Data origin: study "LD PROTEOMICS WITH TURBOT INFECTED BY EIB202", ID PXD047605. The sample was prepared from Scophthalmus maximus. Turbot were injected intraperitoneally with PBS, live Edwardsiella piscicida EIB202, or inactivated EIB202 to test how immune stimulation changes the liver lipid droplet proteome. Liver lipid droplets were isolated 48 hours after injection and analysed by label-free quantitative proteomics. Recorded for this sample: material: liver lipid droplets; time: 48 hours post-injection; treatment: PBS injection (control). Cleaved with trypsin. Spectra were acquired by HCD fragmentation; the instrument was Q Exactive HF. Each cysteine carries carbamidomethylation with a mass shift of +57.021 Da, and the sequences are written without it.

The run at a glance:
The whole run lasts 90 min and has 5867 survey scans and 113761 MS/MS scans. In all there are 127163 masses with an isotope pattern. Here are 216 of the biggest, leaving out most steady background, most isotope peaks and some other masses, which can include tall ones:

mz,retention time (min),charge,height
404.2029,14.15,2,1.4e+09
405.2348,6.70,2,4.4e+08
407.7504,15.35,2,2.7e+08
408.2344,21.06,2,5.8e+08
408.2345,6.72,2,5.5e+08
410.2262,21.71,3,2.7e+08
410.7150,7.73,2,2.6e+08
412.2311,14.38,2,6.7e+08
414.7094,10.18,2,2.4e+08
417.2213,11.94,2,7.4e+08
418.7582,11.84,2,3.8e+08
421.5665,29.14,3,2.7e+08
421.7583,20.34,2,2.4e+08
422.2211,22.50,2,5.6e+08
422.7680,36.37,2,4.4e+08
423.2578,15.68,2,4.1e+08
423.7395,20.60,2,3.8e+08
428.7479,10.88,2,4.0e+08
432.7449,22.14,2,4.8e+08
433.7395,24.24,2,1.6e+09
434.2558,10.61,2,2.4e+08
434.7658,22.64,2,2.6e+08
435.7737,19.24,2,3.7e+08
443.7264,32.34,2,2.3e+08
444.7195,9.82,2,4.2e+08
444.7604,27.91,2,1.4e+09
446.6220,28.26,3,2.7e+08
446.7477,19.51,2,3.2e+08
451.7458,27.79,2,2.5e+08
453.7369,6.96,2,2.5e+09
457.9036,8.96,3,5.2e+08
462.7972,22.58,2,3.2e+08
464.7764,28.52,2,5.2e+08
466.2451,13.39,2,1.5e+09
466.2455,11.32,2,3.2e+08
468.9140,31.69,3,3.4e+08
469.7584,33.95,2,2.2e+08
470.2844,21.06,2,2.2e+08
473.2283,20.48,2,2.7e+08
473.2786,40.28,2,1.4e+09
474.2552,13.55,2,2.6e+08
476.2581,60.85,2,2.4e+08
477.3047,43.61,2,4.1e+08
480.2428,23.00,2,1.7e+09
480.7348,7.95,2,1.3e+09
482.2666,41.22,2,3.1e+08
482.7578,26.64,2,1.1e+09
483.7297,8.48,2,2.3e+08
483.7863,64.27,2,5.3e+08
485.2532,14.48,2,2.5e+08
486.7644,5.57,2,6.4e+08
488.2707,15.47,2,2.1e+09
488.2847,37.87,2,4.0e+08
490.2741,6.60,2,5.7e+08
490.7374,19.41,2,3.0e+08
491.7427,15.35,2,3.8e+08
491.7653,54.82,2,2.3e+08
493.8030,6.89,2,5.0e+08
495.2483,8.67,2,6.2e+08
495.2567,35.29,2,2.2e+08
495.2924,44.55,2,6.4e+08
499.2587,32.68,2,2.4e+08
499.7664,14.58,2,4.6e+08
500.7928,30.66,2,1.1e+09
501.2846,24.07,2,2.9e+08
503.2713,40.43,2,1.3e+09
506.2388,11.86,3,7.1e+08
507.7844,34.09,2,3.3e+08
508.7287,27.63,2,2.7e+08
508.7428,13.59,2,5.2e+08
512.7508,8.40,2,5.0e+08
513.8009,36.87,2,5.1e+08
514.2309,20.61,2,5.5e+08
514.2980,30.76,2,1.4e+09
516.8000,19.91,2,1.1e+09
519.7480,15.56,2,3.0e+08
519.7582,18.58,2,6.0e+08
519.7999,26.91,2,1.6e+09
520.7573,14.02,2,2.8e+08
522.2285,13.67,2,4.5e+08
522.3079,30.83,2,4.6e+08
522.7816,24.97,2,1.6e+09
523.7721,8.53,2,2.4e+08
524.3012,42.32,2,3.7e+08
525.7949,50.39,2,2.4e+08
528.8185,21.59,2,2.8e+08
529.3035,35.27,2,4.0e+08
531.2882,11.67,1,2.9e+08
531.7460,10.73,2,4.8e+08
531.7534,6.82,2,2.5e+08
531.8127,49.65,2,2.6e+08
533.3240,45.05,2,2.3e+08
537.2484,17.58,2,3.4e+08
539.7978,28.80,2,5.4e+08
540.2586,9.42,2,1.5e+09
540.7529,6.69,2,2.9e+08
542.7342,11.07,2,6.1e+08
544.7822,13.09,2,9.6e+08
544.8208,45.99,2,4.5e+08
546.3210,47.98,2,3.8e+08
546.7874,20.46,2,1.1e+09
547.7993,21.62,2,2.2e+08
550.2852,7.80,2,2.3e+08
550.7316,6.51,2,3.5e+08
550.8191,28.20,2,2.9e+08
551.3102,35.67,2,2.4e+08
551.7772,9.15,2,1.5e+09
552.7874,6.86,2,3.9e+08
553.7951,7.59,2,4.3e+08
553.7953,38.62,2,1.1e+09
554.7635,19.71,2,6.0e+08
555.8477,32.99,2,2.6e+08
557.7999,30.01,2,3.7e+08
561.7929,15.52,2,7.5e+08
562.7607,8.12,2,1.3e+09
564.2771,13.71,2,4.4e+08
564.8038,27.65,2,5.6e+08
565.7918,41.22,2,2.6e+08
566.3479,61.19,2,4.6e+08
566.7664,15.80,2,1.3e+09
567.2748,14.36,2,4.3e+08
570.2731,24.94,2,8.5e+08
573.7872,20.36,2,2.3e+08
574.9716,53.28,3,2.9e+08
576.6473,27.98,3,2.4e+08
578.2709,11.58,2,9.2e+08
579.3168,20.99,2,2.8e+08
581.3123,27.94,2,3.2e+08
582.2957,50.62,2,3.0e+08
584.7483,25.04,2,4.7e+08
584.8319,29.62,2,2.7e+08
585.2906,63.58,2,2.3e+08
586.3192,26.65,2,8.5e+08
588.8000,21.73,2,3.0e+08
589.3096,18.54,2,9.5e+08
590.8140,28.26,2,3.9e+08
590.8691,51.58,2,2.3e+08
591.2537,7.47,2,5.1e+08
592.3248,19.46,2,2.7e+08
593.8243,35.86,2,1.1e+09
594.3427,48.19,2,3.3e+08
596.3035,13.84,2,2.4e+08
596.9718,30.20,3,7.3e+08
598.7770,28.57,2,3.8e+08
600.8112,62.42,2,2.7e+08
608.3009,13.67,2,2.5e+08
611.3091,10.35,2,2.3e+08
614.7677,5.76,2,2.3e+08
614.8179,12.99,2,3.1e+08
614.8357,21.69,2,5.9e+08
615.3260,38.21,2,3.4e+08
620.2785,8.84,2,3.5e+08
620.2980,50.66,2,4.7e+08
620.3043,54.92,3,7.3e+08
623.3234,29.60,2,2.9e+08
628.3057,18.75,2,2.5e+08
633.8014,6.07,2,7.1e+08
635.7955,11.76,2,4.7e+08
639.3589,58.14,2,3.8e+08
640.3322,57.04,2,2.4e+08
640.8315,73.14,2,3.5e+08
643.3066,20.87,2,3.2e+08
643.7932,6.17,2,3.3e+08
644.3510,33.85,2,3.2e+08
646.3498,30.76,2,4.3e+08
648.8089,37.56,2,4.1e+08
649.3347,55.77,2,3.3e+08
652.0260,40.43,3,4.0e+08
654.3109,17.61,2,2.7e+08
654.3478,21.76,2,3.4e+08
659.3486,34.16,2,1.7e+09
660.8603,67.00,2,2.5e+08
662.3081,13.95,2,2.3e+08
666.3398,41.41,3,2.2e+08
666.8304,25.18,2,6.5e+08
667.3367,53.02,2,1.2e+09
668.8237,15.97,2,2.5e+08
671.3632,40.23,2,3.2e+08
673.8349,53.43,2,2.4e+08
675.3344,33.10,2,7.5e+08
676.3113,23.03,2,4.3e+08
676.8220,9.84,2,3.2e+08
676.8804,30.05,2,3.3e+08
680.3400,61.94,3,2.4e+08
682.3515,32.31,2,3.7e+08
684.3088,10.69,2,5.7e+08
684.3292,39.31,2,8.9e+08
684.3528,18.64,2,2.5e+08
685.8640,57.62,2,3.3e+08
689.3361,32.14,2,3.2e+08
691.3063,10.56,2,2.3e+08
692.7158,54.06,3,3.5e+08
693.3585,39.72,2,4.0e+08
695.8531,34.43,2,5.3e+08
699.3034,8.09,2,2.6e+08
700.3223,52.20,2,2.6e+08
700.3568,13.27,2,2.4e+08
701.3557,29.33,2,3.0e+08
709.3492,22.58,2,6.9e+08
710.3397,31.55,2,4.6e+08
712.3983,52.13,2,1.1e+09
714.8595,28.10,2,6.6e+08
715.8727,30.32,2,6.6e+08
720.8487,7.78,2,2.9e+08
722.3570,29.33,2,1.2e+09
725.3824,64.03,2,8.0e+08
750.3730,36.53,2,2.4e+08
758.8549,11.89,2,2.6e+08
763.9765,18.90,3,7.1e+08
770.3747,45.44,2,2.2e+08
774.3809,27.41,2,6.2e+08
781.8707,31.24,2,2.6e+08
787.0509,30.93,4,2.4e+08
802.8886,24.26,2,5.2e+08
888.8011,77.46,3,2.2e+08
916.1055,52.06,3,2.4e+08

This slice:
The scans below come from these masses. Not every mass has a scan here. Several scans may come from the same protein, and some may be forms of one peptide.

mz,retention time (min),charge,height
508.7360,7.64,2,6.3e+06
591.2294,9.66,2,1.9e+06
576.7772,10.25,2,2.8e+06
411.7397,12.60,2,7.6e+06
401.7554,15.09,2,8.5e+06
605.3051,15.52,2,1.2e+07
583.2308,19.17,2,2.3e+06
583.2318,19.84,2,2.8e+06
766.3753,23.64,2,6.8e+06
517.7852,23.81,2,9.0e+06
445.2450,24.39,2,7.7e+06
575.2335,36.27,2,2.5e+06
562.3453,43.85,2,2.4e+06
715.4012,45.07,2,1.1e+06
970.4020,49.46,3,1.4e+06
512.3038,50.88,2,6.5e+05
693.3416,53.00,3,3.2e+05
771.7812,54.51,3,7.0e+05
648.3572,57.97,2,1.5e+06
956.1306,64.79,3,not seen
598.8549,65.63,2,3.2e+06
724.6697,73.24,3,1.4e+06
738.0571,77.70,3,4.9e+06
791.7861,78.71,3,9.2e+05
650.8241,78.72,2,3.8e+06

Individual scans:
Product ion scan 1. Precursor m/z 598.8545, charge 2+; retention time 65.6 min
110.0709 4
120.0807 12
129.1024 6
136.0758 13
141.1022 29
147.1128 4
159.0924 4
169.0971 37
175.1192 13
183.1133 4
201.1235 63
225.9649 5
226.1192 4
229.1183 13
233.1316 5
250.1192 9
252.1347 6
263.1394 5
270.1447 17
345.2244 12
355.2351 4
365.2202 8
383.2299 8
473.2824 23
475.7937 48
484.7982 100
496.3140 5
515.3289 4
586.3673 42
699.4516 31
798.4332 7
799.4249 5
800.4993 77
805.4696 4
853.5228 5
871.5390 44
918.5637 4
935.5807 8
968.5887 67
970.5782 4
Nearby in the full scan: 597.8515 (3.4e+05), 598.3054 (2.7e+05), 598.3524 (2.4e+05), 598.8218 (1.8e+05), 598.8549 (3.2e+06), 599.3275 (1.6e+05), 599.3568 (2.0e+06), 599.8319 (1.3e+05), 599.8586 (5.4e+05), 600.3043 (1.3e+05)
Best candidate: DLPATLLQGLR
Conf.: very strong, 99%
Source protein: LRRCT domain-containing protein (LOC118290662, A0A8D3DM19)
Identified fragments: 141.1022: internal PA-CO, 169.0971: internal PA, 175.1192: y1+, 201.1235: a2+, 229.1183: b2+, 252.1347: internal PAT-H2O, 270.1447: internal PAT, 345.2244: y3+, 355.2351: internal LLQ, 383.2299: internal LPAT, 473.2824: y4+, 475.7937: y9-H2O++, 484.7982: y9++, 496.3140: internal PATLL, 586.3673: y5+, 699.4516: y6+, 800.4993: y7+, 853.5228: y8-H2O+, 871.5390: y8+, 968.5887: y9+

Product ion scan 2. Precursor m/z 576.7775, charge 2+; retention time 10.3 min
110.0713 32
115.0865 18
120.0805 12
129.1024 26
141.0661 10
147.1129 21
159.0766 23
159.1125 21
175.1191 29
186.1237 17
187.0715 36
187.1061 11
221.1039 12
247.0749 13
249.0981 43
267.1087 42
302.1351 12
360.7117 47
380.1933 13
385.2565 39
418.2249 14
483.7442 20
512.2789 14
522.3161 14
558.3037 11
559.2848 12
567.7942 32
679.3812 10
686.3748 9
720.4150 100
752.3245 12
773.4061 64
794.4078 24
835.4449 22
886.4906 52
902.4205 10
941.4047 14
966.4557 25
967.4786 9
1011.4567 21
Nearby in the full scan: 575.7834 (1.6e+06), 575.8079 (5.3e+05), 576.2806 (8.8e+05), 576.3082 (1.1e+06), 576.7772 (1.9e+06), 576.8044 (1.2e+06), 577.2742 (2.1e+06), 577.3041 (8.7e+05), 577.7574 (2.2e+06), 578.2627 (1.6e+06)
Best candidate: GEMDPTHPIR
Conf.: very strong, 99%
Source protein: Tyrosine 3-monooxygenase/tryptophan 5-monooxygenase activation protein theta (YWHAQ, A0A8D3BFY1)
Identified fragments: 110.0713: imm(H), 159.0766: a2+, 175.1191: y1+, 187.0715: b2+, 360.7117: y6++, 385.2565: y3+, 418.2249: y7++, 483.7442: y8++, 522.3161: y4+, 720.4150: y6+, 835.4449: y7+

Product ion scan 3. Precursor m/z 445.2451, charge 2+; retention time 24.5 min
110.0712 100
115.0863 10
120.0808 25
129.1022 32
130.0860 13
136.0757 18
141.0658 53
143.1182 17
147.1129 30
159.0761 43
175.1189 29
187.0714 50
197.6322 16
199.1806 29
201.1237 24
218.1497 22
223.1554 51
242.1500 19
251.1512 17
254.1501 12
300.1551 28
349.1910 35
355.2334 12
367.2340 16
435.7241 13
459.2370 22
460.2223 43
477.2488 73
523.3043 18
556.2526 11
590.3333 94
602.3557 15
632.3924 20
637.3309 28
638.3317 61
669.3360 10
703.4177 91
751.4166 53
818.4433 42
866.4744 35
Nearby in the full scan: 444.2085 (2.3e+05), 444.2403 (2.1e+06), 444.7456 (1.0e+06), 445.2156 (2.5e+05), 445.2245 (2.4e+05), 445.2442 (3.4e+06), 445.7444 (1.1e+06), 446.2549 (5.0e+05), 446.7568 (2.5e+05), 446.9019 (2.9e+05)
Best candidate: ADLIQMAK
Conf.: very strong, 99%
Source protein: Tyrosine 3-monooxygenase/tryptophan 5-monooxygenase activation protein theta (YWHAQ, A0A8D3BFY1)
Identified fragments: 129.1022: y1-H2O+, 130.0860: y1-NH3+, 147.1129: y1+, 159.0761: a2+, 187.0714: b2+, 201.1237: y2-NH3+, 218.1497: y2+, 242.1500: internal IQ, 300.1551: b3+, 349.1910: y3+, 355.2334: internal LIQ, 459.2370: y4-H2O+, 460.2223: y4-NH3+, 477.2488: y4+, 590.3333: y5+, 703.4177: y6+, 818.4433: y7+

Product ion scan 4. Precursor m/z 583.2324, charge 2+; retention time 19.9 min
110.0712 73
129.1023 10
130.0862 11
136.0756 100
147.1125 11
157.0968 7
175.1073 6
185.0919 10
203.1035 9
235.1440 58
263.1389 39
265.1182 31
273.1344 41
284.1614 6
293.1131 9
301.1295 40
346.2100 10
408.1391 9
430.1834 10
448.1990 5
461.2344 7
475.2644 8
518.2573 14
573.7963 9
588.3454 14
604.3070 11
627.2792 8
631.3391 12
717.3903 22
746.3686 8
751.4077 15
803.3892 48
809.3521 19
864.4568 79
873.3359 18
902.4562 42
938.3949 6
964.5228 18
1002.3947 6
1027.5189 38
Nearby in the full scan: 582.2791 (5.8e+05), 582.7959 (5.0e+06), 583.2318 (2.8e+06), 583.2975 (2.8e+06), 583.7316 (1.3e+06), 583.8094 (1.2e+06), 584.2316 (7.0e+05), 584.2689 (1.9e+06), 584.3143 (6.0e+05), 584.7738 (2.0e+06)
Best candidate: YEDMADFM[Oxidation]K
Conf.: strong, 90%
Runners-up: YEDM[Oxidation]ADFMK [very weak, 10%]
Source protein: Tyrosine 3-monooxygenase/tryptophan 5-monooxygenase activation protein theta (YWHAQ, A0A8D3BFY1)
Identified fragments, taking the likeliest candidate: 129.1023: y1-H2O+, 130.0862: y1-NH3+, 136.0756: imm(Y), 147.1125: y1+, 265.1182: a2+, 293.1131: b2+, 408.1391: b3+, 627.2792: y5+, 809.3521: y7-CH4SO+, 938.3949: y8-CH4SO+, 1002.3947: y8+
Probably co-isolated: HYFIEVNSR (2+), giving 301.1295: b2+, 448.1990: b3+, 475.2644: y4+, 604.3070: y5+, 717.3903: y6+, 864.4568: y7+, 1027.5189: y8+

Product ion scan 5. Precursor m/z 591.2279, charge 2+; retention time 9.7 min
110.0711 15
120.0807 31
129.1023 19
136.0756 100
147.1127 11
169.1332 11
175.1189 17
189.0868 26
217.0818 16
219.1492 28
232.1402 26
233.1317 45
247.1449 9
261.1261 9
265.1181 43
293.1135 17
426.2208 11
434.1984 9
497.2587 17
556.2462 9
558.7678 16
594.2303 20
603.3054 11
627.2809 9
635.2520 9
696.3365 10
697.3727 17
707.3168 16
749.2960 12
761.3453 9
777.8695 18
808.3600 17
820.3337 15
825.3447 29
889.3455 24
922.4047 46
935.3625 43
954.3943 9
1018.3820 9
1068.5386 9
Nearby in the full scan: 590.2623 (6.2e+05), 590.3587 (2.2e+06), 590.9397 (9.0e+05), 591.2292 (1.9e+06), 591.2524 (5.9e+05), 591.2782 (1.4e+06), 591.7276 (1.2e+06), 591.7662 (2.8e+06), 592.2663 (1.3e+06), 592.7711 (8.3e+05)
Against scan 4, the neutral mass is about 15.99 Da heavier. Recurring here: that scan's b2+, y1+ and y5+. Shifted by that mass: that scan's y8+ to 1018.3820.
Best candidate: YEDM[Oxidation]ADFM[Oxidation]K
Conf.: very strong, 99%
Source protein: Tyrosine 3-monooxygenase/tryptophan 5-monooxygenase activation protein theta (YWHAQ, A0A8D3BFY1)
Identified fragments: 120.0807: imm(F), 129.1023: y1-H2O+, 136.0756: imm(Y), 147.1127: y1+, 265.1181: a2+, 293.1135: b2+, 556.2462: y4+, 627.2809: y5+, 825.3447: y7-CH4SO+, 889.3455: y7+, 954.3943: y8-CH4SO+, 1018.3820: y8+
Probably co-isolated: SEYGEHEEISLAHNR (3+), giving 175.1189: y1+, 217.0818: b2+, 426.2208: y3+, 497.2587: y4+, 697.3727: y6+, 1068.5386: y9+

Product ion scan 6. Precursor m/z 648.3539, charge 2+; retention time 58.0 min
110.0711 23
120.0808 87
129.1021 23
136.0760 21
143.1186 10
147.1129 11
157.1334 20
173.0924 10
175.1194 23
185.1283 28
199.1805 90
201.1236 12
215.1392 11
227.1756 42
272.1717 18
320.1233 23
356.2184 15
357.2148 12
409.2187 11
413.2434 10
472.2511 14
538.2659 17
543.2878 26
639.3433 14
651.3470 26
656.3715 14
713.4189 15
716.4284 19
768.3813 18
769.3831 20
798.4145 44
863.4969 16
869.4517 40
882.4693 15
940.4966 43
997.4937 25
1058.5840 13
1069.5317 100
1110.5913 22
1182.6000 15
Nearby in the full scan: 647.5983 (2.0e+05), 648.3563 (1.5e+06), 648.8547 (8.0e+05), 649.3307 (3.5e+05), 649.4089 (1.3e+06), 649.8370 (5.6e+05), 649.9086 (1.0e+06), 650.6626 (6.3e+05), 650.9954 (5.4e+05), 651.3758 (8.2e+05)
Best candidate: LIEAAFLEYAR
Conf.: very strong, 99%
Source protein: WD repeat-containing protein 11 (WDR11, A0A8D3BNT4)
Identified fragments: 120.0808: imm(F), 136.0760: imm(Y), 175.1194: y1+, 199.1805: a2+, 227.1756: b2+, 356.2184: b3+, 409.2187: y3+, 538.2659: y4+, 639.3433: p-H2O++, 651.3470: y5+, 798.4145: y6+, 869.4517: y7+, 940.4966: y8+, 1069.5317: y9+

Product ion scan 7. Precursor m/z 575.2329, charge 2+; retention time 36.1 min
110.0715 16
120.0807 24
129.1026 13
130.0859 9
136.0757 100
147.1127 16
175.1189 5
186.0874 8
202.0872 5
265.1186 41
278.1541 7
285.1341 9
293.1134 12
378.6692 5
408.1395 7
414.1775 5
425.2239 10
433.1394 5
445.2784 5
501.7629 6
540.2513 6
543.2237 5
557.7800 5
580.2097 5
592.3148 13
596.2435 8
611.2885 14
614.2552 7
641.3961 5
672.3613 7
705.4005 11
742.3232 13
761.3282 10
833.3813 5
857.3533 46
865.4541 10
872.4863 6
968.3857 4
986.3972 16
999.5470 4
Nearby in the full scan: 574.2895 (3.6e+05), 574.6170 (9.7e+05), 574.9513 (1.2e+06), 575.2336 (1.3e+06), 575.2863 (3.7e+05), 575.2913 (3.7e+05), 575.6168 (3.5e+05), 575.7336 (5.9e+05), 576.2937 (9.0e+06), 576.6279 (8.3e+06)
Against scan 4, this peptide measures about 16.00 Da lighter. The peaks in common include scan 4's b2+, b3+ and y1+. Moved by the same mass: scan 4's y5+ to 611.2885, y8+ to 986.3972.
Best candidate: YEDMADFMK
Conf.: very strong, 99%
Source protein: Tyrosine 3-monooxygenase/tryptophan 5-monooxygenase activation protein theta (YWHAQ, A0A8D3BFY1)
Identified fragments: 120.0807: imm(F), 129.1026: y1-H2O+, 130.0859: y1-NH3+, 136.0757: imm(Y), 147.1127: y1+, 265.1186: a2+, 278.1541: y2+, 293.1134: b2+, 408.1395: b3+, 425.2239: y3+, 433.1394: internal DMAD, 540.2513: y4+, 611.2885: y5+, 742.3232: y6+, 857.3533: y7+, 968.3857: y8-H2O+, 986.3972: y8+

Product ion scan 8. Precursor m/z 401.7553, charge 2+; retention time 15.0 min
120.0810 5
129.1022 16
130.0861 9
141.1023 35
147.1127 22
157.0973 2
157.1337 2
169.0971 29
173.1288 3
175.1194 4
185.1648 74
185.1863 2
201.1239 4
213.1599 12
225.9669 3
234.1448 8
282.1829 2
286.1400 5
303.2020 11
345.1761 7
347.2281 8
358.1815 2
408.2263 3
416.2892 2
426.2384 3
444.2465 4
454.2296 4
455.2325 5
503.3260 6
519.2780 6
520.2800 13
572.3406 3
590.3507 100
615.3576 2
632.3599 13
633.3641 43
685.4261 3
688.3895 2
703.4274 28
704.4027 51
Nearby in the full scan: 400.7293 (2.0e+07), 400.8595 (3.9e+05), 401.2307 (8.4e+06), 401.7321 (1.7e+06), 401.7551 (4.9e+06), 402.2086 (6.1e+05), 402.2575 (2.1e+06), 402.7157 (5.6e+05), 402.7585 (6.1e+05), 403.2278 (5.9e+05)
Best candidate: VISSIGVK
Conf.: very strong, 99%
Source protein: Tyrosine 3-monooxygenase/tryptophan 5-monooxygenase activation protein theta (YWHAQ, A0A8D3BFY1)
Identified fragments: 129.1022: y1-H2O+, 130.0861: y1-NH3+, 147.1127: y1+, 157.0973: internal GV, 173.1288: internal IS-CO, 185.1648: a2+, 201.1239: internal IS, 213.1599: b2+, 282.1829: b3-H2O+, 303.2020: y3+, 345.1761: internal SSIG, 416.2892: y4+, 503.3260: y5+, 572.3406: y6-H2O+, 590.3507: y6+, 685.4261: y7-H2O+, 703.4274: y7+

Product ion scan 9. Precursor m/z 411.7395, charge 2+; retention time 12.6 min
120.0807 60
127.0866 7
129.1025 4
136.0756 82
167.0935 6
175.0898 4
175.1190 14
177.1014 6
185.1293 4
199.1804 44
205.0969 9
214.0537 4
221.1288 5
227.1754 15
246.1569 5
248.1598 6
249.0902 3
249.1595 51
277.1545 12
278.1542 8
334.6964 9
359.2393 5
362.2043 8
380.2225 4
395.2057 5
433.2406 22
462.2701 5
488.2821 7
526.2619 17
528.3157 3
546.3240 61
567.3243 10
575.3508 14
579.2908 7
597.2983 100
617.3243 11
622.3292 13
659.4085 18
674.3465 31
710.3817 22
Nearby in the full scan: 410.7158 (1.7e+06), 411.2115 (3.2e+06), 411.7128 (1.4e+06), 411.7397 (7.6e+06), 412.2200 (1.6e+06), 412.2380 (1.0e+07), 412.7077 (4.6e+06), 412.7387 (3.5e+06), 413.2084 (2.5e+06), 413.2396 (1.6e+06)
Best candidate: YLIANTK
Conf.: strong, 90%
Source protein: Tyrosine 3-monooxygenase/tryptophan 5-monooxygenase activation protein theta (YWHAQ, A0A8D3BFY1)
Identified fragments: 129.1025: y1-H2O+, 136.0756: imm(Y), 248.1598: y2+, 249.1595: a2+, 277.1545: b2+, 362.2043: y3+, 433.2406: y4+, 528.3157: y5-H2O+, 546.3240: y5+, 659.4085: y6+

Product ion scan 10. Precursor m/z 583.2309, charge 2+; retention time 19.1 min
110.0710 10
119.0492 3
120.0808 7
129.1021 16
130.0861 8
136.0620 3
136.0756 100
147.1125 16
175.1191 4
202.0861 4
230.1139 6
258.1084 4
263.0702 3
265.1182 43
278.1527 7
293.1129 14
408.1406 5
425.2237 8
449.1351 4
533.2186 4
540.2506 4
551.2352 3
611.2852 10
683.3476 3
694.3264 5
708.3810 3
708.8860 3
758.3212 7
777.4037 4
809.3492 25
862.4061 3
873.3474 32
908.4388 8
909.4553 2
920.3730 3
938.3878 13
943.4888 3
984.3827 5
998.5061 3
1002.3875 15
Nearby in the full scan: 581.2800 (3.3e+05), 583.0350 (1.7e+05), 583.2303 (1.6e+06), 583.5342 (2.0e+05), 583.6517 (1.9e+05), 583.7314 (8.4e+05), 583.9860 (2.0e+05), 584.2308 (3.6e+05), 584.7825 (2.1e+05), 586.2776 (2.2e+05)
Same precursor as scan 4. A modification may sit on another residue here, which would move the fragments between the two sites. Recurring here: scan 4's b2+, b3+, y1+ and y8+.
Best candidate: YEDM[Oxidation]ADFMK
Conf.: very strong, 99%
Source protein: Tyrosine 3-monooxygenase/tryptophan 5-monooxygenase activation protein theta (YWHAQ, A0A8D3BFY1)
Identified fragments: 120.0808: imm(F), 129.1021: y1-H2O+, 130.0861: y1-NH3+, 136.0756: imm(Y), 147.1125: y1+, 263.0702: internal DM[Oxidation], 265.1182: a2+, 278.1527: y2+, 293.1129: b2+, 408.1406: b3+, 425.2237: y3+, 449.1351: internal DM[Oxidation]AD, 540.2506: y4+, 551.2352: p-CH4SO++, 611.2852: y5+, 694.3264: y6-CH4SO+, 758.3212: y6+, 809.3492: y7-CH4SO+, 873.3474: y7+, 938.3878: y8-CH4SO+, 984.3827: y8-H2O+, 1002.3875: y8+

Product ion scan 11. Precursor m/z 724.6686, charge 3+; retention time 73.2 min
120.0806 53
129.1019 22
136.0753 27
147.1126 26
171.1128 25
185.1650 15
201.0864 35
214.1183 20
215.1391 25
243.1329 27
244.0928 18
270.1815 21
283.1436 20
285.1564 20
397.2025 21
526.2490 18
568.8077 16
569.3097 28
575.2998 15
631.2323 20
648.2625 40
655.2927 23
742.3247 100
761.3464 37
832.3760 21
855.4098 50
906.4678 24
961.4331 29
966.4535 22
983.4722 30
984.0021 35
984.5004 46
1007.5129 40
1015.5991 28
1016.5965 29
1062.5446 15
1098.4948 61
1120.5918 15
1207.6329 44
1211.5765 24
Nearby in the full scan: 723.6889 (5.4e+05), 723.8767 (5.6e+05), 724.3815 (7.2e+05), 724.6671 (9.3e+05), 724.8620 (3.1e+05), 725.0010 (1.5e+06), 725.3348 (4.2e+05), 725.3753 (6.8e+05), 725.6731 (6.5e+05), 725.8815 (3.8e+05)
Best candidate: QAFDDAIAELDQLSEESYK
Conf.: very strong, 99%
Source protein: Tyrosine 3-monooxygenase/tryptophan 5-monooxygenase activation protein theta (YWHAQ, A0A8D3BFY1)
Identified fragments: 120.0806: imm(F), 129.1019: y1-H2O+, 136.0753: imm(Y), 147.1126: y1+, 201.0864: internal AE, 244.0928: internal DQ, 526.2490: y4+, 631.2323: b6-NH3+, 648.2625: b6+, 655.2927: y5+, 742.3247: y6+, 761.3464: b7+, 832.3760: b8+, 855.4098: y7+, 961.4331: b9+, 983.4722: y8+, 1098.4948: y9+, 1211.5765: y10+
Probably co-isolated: LESLTDEINFLR (2+), giving 243.1329: b2+, 906.4678: y7+, 1007.5129: y8+, 1120.5918: y9+, 1207.6329: y10+

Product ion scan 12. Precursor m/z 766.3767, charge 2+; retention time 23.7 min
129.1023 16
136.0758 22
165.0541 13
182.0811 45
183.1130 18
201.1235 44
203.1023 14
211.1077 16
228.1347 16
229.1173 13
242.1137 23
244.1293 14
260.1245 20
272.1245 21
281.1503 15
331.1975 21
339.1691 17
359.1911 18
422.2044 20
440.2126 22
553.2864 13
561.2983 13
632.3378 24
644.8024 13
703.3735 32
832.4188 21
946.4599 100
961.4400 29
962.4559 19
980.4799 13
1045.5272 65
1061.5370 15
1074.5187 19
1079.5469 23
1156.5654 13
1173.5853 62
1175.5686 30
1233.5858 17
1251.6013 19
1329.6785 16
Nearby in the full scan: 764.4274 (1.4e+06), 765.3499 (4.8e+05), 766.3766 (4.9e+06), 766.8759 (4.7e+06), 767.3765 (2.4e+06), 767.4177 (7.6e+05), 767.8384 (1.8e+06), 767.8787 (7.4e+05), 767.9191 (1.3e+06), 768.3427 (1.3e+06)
Best candidate: unidentified

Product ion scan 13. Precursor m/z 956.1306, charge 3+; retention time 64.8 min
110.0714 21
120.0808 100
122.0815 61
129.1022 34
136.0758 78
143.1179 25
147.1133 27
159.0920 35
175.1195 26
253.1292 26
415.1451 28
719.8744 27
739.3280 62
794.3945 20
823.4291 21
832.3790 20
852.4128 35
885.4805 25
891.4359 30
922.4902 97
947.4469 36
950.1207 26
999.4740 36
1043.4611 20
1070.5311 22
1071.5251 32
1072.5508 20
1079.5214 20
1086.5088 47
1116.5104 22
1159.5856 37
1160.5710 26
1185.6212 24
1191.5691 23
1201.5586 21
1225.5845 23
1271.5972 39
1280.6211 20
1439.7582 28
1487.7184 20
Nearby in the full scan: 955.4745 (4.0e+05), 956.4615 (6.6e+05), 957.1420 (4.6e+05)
Best candidate: not identified

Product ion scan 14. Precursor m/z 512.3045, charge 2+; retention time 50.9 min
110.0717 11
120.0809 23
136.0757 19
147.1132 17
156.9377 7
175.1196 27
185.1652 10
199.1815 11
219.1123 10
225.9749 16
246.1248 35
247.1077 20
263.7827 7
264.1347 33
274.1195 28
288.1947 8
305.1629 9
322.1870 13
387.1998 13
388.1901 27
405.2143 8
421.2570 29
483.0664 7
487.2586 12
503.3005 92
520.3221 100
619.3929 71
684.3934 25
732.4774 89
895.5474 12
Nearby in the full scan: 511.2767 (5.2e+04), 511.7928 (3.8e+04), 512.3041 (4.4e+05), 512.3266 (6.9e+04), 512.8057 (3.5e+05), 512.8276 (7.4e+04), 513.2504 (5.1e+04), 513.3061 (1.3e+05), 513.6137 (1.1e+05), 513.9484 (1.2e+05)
Best candidate: QYLVVVFR
Conf.: very strong, 99%
Source protein: WD repeat-containing protein 11 (WDR11, A0A8D3BNT4)
Identified fragments: 120.0809: imm(F), 136.0757: imm(Y), 175.1196: y1+, 264.1347: a2+, 274.1195: b2-H2O+, 305.1629: y2-NH3+, 322.1870: y2+, 387.1998: b3-H2O+, 388.1901: b3-NH3+, 405.2143: b3+, 421.2570: y3+, 487.2586: b4-NH3+, 503.3005: p-H2O++, 520.3221: y4+, 619.3929: y5+, 732.4774: y6+, 895.5474: y7+

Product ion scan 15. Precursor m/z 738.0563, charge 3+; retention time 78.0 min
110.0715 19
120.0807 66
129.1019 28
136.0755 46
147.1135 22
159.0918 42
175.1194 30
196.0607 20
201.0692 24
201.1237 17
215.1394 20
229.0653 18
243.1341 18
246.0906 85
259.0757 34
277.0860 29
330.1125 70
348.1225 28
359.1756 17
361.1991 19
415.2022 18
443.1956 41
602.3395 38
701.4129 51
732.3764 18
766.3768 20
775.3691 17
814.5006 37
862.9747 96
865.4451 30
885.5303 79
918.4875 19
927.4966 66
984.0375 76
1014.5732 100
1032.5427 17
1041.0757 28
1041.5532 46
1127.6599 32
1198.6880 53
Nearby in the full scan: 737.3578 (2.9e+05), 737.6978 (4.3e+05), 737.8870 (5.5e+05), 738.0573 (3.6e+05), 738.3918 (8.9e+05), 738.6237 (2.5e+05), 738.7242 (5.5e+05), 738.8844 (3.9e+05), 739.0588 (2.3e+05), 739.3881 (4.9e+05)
Best candidate: no peptide assigned
Seems to contain ions of: EM[Oxidation]ALEALVQLWR (2+), giving 175.1194: y1+, 277.0860: b2+, 348.1225: b3+, 361.1991: y2+, 602.3395: y4+, 701.4129: y5+, 885.5303: y7+, 1014.5732: y8+, 1127.6599: y9+, 1198.6880: y10+

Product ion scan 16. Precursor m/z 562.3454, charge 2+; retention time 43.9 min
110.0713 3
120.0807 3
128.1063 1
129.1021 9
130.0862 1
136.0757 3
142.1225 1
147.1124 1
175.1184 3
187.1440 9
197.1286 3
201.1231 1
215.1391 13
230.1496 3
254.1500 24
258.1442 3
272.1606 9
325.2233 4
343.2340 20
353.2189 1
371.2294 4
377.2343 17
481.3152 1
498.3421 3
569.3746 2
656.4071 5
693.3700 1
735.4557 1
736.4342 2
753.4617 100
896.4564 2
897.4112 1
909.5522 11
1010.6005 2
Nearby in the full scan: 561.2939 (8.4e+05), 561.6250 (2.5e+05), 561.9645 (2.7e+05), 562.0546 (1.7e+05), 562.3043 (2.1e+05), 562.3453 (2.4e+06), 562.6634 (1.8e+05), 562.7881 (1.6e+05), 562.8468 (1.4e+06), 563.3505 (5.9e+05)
Best candidate: LTGVPSAPLLR
Conf.: very strong, 99%
Source protein: LRRCT domain-containing protein (LOC118290662, A0A8D3DM19)
Identified fragments: 175.1184: y1+, 187.1440: a2+, 197.1286: b2-H2O+, 215.1391: b2+, 254.1500: b3-H2O+, 258.1442: internal TGV, 272.1606: b3+, 343.2340: a4+, 353.2189: b4-H2O+, 371.2294: b4+, 377.2343: y7++, 481.3152: y4-NH3+, 498.3421: y4+, 569.3746: y5+, 656.4071: y6+, 735.4557: y7-H2O+, 736.4342: y7-NH3+, 753.4617: y7+, 909.5522: y9+, 1010.6005: y10+

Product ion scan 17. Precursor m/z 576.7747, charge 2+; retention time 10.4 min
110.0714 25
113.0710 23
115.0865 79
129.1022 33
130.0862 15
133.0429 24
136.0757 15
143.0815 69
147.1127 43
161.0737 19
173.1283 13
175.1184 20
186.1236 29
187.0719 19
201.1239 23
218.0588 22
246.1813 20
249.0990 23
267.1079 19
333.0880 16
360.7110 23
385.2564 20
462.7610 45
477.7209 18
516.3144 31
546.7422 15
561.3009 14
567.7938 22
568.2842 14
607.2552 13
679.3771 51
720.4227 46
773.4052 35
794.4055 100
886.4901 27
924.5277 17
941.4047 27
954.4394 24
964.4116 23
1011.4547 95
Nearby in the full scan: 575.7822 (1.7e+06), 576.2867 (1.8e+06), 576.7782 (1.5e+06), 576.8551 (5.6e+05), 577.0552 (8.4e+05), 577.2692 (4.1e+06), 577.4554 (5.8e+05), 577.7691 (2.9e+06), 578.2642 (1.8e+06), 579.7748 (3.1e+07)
Same precursor as scan 2 and at about the same time. The peaks in common include that scan's b2+, y1+, y3+, y6+ and y6++.
Best candidate: GEMDPTHPIR
Conf.: strong, 90%
Source protein: Tyrosine 3-monooxygenase/tryptophan 5-monooxygenase activation protein theta (YWHAQ, A0A8D3BFY1)
Identified fragments: 110.0714: imm(H), 175.1184: y1+, 187.0719: b2+, 360.7110: y6++, 385.2564: y3+, 720.4227: y6+

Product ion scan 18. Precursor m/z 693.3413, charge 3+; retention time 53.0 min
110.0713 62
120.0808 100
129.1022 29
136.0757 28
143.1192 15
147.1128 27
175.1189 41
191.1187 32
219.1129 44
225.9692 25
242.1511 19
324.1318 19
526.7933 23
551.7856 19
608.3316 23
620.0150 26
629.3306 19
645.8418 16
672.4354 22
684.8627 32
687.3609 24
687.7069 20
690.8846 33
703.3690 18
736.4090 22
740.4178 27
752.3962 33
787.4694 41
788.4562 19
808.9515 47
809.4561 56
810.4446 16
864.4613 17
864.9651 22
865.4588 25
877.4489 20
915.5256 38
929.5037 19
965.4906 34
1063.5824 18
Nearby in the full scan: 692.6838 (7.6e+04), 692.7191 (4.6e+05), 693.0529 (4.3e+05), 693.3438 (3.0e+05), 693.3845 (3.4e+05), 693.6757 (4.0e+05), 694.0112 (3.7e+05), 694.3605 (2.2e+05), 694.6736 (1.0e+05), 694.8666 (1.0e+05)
Best candidate: no reliable match

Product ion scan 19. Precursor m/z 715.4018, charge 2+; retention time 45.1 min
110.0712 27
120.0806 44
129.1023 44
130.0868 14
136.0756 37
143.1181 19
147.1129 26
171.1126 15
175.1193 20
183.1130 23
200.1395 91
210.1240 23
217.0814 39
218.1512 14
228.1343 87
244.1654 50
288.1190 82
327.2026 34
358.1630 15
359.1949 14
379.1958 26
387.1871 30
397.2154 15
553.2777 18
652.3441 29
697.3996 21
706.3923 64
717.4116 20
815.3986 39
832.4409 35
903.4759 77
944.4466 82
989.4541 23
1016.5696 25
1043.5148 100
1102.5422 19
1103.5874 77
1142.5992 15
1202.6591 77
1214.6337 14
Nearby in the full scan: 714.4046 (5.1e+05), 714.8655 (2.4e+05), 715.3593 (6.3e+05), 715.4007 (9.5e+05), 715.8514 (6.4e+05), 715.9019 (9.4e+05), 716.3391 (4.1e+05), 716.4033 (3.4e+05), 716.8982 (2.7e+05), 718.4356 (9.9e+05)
Best candidate: QVVSLADSELGLAK
Conf.: very strong, 99%
Source protein: LRRCT domain-containing protein (LOC118290662, A0A8D3DM19)
Identified fragments: 129.1023: y1-H2O+, 130.0868: y1-NH3+, 143.1181: internal LG-CO, 147.1129: y1+, 171.1126: internal LG, 200.1395: a2+, 210.1240: b2-H2O+, 218.1512: y2+, 228.1343: b2+, 327.2026: b3+, 397.2154: b4-NH3+, 706.3923: p-H2O++, 717.4116: y7+, 832.4409: y8+, 903.4759: y9+, 1016.5696: y10+, 1103.5874: y11+, 1202.6591: y12+
Probably co-isolated: SEAVVEYVFSGSR (2+), giving 175.1193: y1+, 217.0814: b2+, 288.1190: b3+, 387.1871: b4+, 652.3441: y6+, 815.3986: y7+, 944.4466: y8+, 1043.5148: y9+

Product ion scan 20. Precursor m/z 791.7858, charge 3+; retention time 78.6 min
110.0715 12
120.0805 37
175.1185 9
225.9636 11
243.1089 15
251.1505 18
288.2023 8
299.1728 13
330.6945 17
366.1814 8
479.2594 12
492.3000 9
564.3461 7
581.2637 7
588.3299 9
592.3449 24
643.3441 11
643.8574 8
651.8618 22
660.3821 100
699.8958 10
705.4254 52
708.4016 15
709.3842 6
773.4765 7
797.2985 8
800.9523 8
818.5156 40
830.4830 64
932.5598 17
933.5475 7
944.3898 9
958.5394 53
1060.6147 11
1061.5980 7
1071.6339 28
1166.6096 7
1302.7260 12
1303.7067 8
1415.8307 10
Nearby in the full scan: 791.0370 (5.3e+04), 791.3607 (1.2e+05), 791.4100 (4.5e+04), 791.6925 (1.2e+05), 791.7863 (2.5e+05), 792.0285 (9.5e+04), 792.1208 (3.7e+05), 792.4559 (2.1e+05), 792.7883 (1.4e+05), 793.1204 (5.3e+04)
Best candidate: HLDLLLLNQNQLQGLPAGFLR
Conf.: very strong, 99%
Source protein: LRRCT domain-containing protein (LOC118290662, A0A8D3DM19)
Identified fragments: 110.0715: imm(H), 120.0805: imm(F), 175.1185: y1+, 243.1089: internal NQ, 251.1505: b2+, 288.2023: y2+, 299.1728: internal LQG, 330.6945: y6++, 366.1814: b3+, 479.2594: b4+, 492.3000: y4+, 564.3461: a5+, 592.3449: b5+, 643.3441: y6-NH3+, 651.8618: b11++, 660.3821: y6+, 699.8958: b12-NH3++, 705.4254: b6+, 708.4016: b12++, 773.4765: y7+, 800.9523: b14++, 818.5156: b7+, 830.4830: y8+, 932.5598: b8+, 958.5394: y9+, 1060.6147: b9+, 1071.6339: y10+, 1302.7260: b11+

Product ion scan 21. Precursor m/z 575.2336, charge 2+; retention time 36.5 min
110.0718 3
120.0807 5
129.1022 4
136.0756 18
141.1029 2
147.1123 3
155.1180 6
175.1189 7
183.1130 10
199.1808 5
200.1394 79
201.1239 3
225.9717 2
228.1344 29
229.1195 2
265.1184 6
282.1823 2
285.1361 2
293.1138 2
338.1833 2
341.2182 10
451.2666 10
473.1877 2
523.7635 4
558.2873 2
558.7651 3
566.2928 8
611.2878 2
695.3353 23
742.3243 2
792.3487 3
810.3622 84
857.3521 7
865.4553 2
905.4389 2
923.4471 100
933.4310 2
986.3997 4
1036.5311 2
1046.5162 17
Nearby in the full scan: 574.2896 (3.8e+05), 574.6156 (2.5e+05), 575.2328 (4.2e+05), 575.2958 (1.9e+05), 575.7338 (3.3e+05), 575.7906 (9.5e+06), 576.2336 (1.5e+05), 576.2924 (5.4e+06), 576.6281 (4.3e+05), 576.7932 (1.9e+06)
The same precursor as scan 7 and at about the same time. Shared peaks include scan 7's b2+, y1+, y5+, y6+, y7+ and y8+.
Best candidate: YEDMADFMK
Conf.: strong, 90%
Source protein: Tyrosine 3-monooxygenase/tryptophan 5-monooxygenase activation protein theta (YWHAQ, A0A8D3BFY1)
Identified fragments: 120.0807: imm(F), 129.1022: y1-H2O+, 136.0756: imm(Y), 147.1123: y1+, 265.1184: a2+, 293.1138: b2+, 611.2878: y5+, 742.3243: y6+, 857.3521: y7+, 986.3997: y8+
Probably co-isolated: NLIDEDLYR (2+), giving 175.1189: y1+, 228.1344: b2+, 338.1833: y2+, 341.2182: b3+, 451.2666: y3+, 566.2928: y4+, 695.3353: y5+, 810.3622: y6+, 923.4471: y7+, 1036.5311: y8+

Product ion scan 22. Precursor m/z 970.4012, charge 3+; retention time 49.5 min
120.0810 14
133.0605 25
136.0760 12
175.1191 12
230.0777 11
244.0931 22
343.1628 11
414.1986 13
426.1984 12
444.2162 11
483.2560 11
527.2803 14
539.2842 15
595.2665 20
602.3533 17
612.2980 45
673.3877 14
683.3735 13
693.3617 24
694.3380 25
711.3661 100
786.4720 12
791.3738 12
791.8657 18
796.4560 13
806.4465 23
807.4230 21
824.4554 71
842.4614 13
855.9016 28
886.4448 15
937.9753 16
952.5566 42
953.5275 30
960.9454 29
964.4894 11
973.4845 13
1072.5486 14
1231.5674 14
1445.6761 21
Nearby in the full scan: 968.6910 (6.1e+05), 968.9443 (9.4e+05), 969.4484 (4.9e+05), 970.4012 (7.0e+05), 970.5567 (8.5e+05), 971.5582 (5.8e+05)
Best candidate: DNLTLWTSDNAPEESEGGEAGEGGETEN with an M+1 precursor
Conf.: weak, 60%
Source protein: Tyrosine 3-monooxygenase/tryptophan 5-monooxygenase activation protein theta (YWHAQ, A0A8D3BFY1), if the peptide is right
Identified fragments: 133.0605: y1+, 230.0777: b2+, 244.0931: y2-H2O+, 343.1628: b3+, 426.1984: b4-H2O+, 444.2162: b4+, 539.2842: b5-H2O+, 1231.5674: b11+

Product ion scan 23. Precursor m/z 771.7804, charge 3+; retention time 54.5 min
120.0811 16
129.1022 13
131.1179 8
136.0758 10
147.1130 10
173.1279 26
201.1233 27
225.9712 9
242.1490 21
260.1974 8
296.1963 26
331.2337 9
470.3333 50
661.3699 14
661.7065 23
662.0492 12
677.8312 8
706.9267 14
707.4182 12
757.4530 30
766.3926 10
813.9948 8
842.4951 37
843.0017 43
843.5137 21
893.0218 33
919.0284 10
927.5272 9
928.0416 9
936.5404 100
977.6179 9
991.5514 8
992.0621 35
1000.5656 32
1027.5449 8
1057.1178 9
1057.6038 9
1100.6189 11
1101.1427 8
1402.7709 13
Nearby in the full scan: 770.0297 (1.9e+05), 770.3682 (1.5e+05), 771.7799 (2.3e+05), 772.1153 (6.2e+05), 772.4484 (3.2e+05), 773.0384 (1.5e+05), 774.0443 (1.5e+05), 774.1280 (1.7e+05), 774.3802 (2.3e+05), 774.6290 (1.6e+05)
Best candidate: LSIQSTGLTGVAAHHLSAVPLLK
Conf.: very strong, 99%
Source protein: LRRCT domain-containing protein (LOC118290662, A0A8D3DM19)
Identified fragments: 129.1022: y1-H2O+, 147.1130: y1+, 173.1279: a2+, 201.1233: b2+, 242.1490: internal IQ, 260.1974: y2+, 296.1963: b3-H2O+, 470.3333: y4+, 706.9267: y14++, 757.4530: y15++, 813.9948: y16++, 842.4951: y17++, 843.0017: y17++ isotope, 893.0218: y18++, 927.5272: y19-H2O++, 928.0416: y19-NH3++, 936.5404: y19++, 977.6179: y9+, 991.5514: y20-H2O++, 992.0621: y20-NH3++, 1000.5656: y20++, 1057.1178: y21++, 1057.6038: b11+, 1100.6189: y22++

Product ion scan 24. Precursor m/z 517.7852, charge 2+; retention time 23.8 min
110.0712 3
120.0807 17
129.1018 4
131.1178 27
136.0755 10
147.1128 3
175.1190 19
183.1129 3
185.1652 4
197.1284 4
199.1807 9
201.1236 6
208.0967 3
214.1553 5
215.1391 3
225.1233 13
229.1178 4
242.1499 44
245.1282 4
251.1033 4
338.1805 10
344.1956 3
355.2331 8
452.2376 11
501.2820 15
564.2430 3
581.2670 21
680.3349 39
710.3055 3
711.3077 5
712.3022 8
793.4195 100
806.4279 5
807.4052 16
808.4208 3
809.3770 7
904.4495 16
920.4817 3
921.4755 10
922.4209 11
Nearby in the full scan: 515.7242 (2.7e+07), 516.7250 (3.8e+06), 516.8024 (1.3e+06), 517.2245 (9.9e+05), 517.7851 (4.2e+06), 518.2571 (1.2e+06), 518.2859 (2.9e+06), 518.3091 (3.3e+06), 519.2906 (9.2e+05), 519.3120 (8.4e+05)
Best candidate: LQLVNEYR
Conf.: very strong, 99%
Source protein: Tyrosine 3-monooxygenase/tryptophan 5-monooxygenase activation protein theta (YWHAQ, A0A8D3BFY1)
Identified fragments: 136.0755: imm(Y), 175.1190: y1+, 214.1553: a2+, 225.1233: b2-NH3+, 242.1499: b2+, 338.1805: y2+, 355.2331: b3+, 452.2376: y7-H2O++, 564.2430: y4-NH3+, 581.2670: y4+, 680.3349: y5+, 793.4195: y6+, 904.4495: y7-NH3+, 921.4755: y7+

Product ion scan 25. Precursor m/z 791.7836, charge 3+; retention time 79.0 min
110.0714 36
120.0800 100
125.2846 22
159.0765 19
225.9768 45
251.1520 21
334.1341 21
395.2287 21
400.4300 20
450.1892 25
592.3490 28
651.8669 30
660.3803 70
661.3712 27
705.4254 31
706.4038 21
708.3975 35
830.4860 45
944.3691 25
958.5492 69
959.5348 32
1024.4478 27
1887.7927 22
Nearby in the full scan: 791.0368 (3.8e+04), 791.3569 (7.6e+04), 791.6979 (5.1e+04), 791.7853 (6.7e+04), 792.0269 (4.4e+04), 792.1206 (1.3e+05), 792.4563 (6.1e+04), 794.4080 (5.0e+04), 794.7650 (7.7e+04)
Same precursor as scan 20 and at about the same time. Recurring here: scan 20's b2+, b5+, b6+, b11++, b12++, y6+, y8+ and y9+.
Best candidate: HLDLLLLNQNQLQGLPAGFLR
Conf.: strong, 90%
Source protein: LRRCT domain-containing protein (LOC118290662, A0A8D3DM19)
Identified fragments: 110.0714: imm(H), 120.0800: imm(F), 251.1520: b2+, 592.3490: b5+, 651.8669: b11++, 660.3803: y6+, 705.4254: b6+, 708.3975: b12++, 830.4860: y8+, 958.5492: y9+

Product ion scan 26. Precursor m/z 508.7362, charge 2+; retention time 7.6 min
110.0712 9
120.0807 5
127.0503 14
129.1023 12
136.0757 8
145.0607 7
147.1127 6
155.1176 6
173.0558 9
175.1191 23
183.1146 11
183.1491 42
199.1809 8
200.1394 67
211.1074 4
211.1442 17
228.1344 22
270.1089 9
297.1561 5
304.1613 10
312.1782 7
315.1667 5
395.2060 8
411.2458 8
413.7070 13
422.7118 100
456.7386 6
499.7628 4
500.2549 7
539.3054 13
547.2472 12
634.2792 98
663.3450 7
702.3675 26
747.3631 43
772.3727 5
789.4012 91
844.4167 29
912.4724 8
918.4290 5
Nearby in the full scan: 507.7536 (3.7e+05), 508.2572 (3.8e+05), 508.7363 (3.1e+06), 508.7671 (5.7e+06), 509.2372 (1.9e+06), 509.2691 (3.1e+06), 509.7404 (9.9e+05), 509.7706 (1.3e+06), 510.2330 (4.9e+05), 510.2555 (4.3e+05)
Best candidate: GDPLSNEER
Conf.: very strong, 99%
Source protein: Tyrosine 3-monooxygenase/tryptophan 5-monooxygenase activation protein theta (YWHAQ, A0A8D3BFY1)
Identified fragments: 145.0607: a2+, 173.0558: b2+, 175.1191: y1+, 183.1491: internal PL-CO, 211.1442: internal PL, 270.1089: b3+, 297.1561: internal LSN-H2O, 304.1613: y2+, 315.1667: internal LSN, 413.7070: y7-H2O++, 422.7118: y7++, 547.2472: y4+, 634.2792: y5+, 747.3631: y6+, 844.4167: y7+

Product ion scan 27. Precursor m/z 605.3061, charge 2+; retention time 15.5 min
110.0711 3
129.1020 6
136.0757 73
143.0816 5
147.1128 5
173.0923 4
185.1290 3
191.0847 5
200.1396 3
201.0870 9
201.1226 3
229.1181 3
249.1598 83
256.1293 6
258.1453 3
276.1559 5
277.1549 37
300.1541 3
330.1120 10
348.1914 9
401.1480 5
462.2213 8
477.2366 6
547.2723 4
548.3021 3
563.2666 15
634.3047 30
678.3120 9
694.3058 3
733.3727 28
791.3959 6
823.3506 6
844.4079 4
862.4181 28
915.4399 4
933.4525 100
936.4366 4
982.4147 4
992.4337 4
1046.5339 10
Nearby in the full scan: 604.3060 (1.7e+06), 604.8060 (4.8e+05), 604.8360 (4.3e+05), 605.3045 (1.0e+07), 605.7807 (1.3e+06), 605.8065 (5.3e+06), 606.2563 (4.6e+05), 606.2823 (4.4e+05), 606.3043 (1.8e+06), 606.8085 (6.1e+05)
Best candidate: YLAEVATGEEK
Conf.: very strong, 99%
Source protein: Tyrosine 3-monooxygenase/tryptophan 5-monooxygenase activation protein theta (YWHAQ, A0A8D3BFY1)
Identified fragments: 129.1020: y1-H2O+, 136.0757: imm(Y), 147.1128: y1+, 173.0923: internal AT, 185.1290: internal LA, 201.0870: internal AE, 201.1226: internal EV-CO, 229.1181: internal EV, 249.1598: a2+, 258.1453: y2-H2O+, 276.1559: y2+, 277.1549: b2+, 300.1541: internal AEV, 348.1914: b3+, 462.2213: y4+, 477.2366: b4+, 563.2666: y5+, 634.3047: y6+, 733.3727: y7+, 844.4079: y8-H2O+, 862.4181: y8+, 915.4399: y9-H2O+, 933.4525: y9+, 1046.5339: y10+

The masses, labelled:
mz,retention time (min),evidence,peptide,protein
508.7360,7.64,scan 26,GDPLSNEER,YWHAQ
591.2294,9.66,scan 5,YEDM[Oxidation]ADFM[Oxidation]K,YWHAQ
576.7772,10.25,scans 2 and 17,GEMDPTHPIR,YWHAQ
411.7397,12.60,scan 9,YLIANTK,YWHAQ
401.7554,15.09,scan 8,VISSIGVK,YWHAQ
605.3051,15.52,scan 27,YLAEVATGEEK,YWHAQ
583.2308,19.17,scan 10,YEDM[Oxidation]ADFMK,YWHAQ
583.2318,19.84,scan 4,YEDMADFM[Oxidation]K (site uncertain),YWHAQ
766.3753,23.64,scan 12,no label,-
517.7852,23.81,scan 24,LQLVNEYR,YWHAQ
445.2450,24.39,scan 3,ADLIQMAK,YWHAQ
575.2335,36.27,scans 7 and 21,YEDMADFMK,YWHAQ
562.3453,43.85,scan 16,LTGVPSAPLLR,LRRCT domain-containing protein (A0A8D3DM19)
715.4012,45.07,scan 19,QVVSLADSELGLAK,LRRCT domain-containing protein (A0A8D3DM19)
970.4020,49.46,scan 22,DNLTLWTSDNAPEESEGGEAGEGGETEN with an M+1 precursor (uncertain),"YWHAQ, if the peptide is right"
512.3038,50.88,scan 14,QYLVVVFR,WDR11
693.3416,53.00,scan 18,no label,-
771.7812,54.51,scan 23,LSIQSTGLTGVAAHHLSAVPLLK,LRRCT domain-containing protein (A0A8D3DM19)
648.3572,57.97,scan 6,LIEAAFLEYAR,WDR11
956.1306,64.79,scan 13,no label,-
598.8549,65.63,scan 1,DLPATLLQGLR,LRRCT domain-containing protein (A0A8D3DM19)
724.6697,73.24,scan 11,QAFDDAIAELDQLSEESYK,YWHAQ
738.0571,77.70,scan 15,no label,-
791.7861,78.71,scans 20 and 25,HLDLLLLNQNQLQGLPAGFLR,LRRCT domain-containing protein (A0A8D3DM19)
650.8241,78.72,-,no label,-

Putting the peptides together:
- Scans 1, 16, 19, 20, 23 and 25: 5 peptides of LRRCT domain-containing protein (LOC118290662, A0A8D3DM19). These scans cover residues 61-83, 163-173, 237-268 and 321-334 of its 340 residues.
- Scans 2, 3, 4, 5, 7, 8, 9, 10, 11, 17, 21, 24, 26 and 27: 9 peptides of Tyrosine 3-monooxygenase/tryptophan 5-monooxygenase activation protein theta (YWHAQ, A0A8D3BFY1). These scans cover residues 4-11, 19-27, 33-41, 61-68, 76-83, 104-110, 128-138, 158-167 and 194-212 of its 250 residues. Scan 22 may belong here too.
- Scans 6 and 14: 2 peptides of WD repeat-containing protein 11 (WDR11, A0A8D3BNT4). These scans cover residues 582-589 and 1179-1189 of its 1243 residues.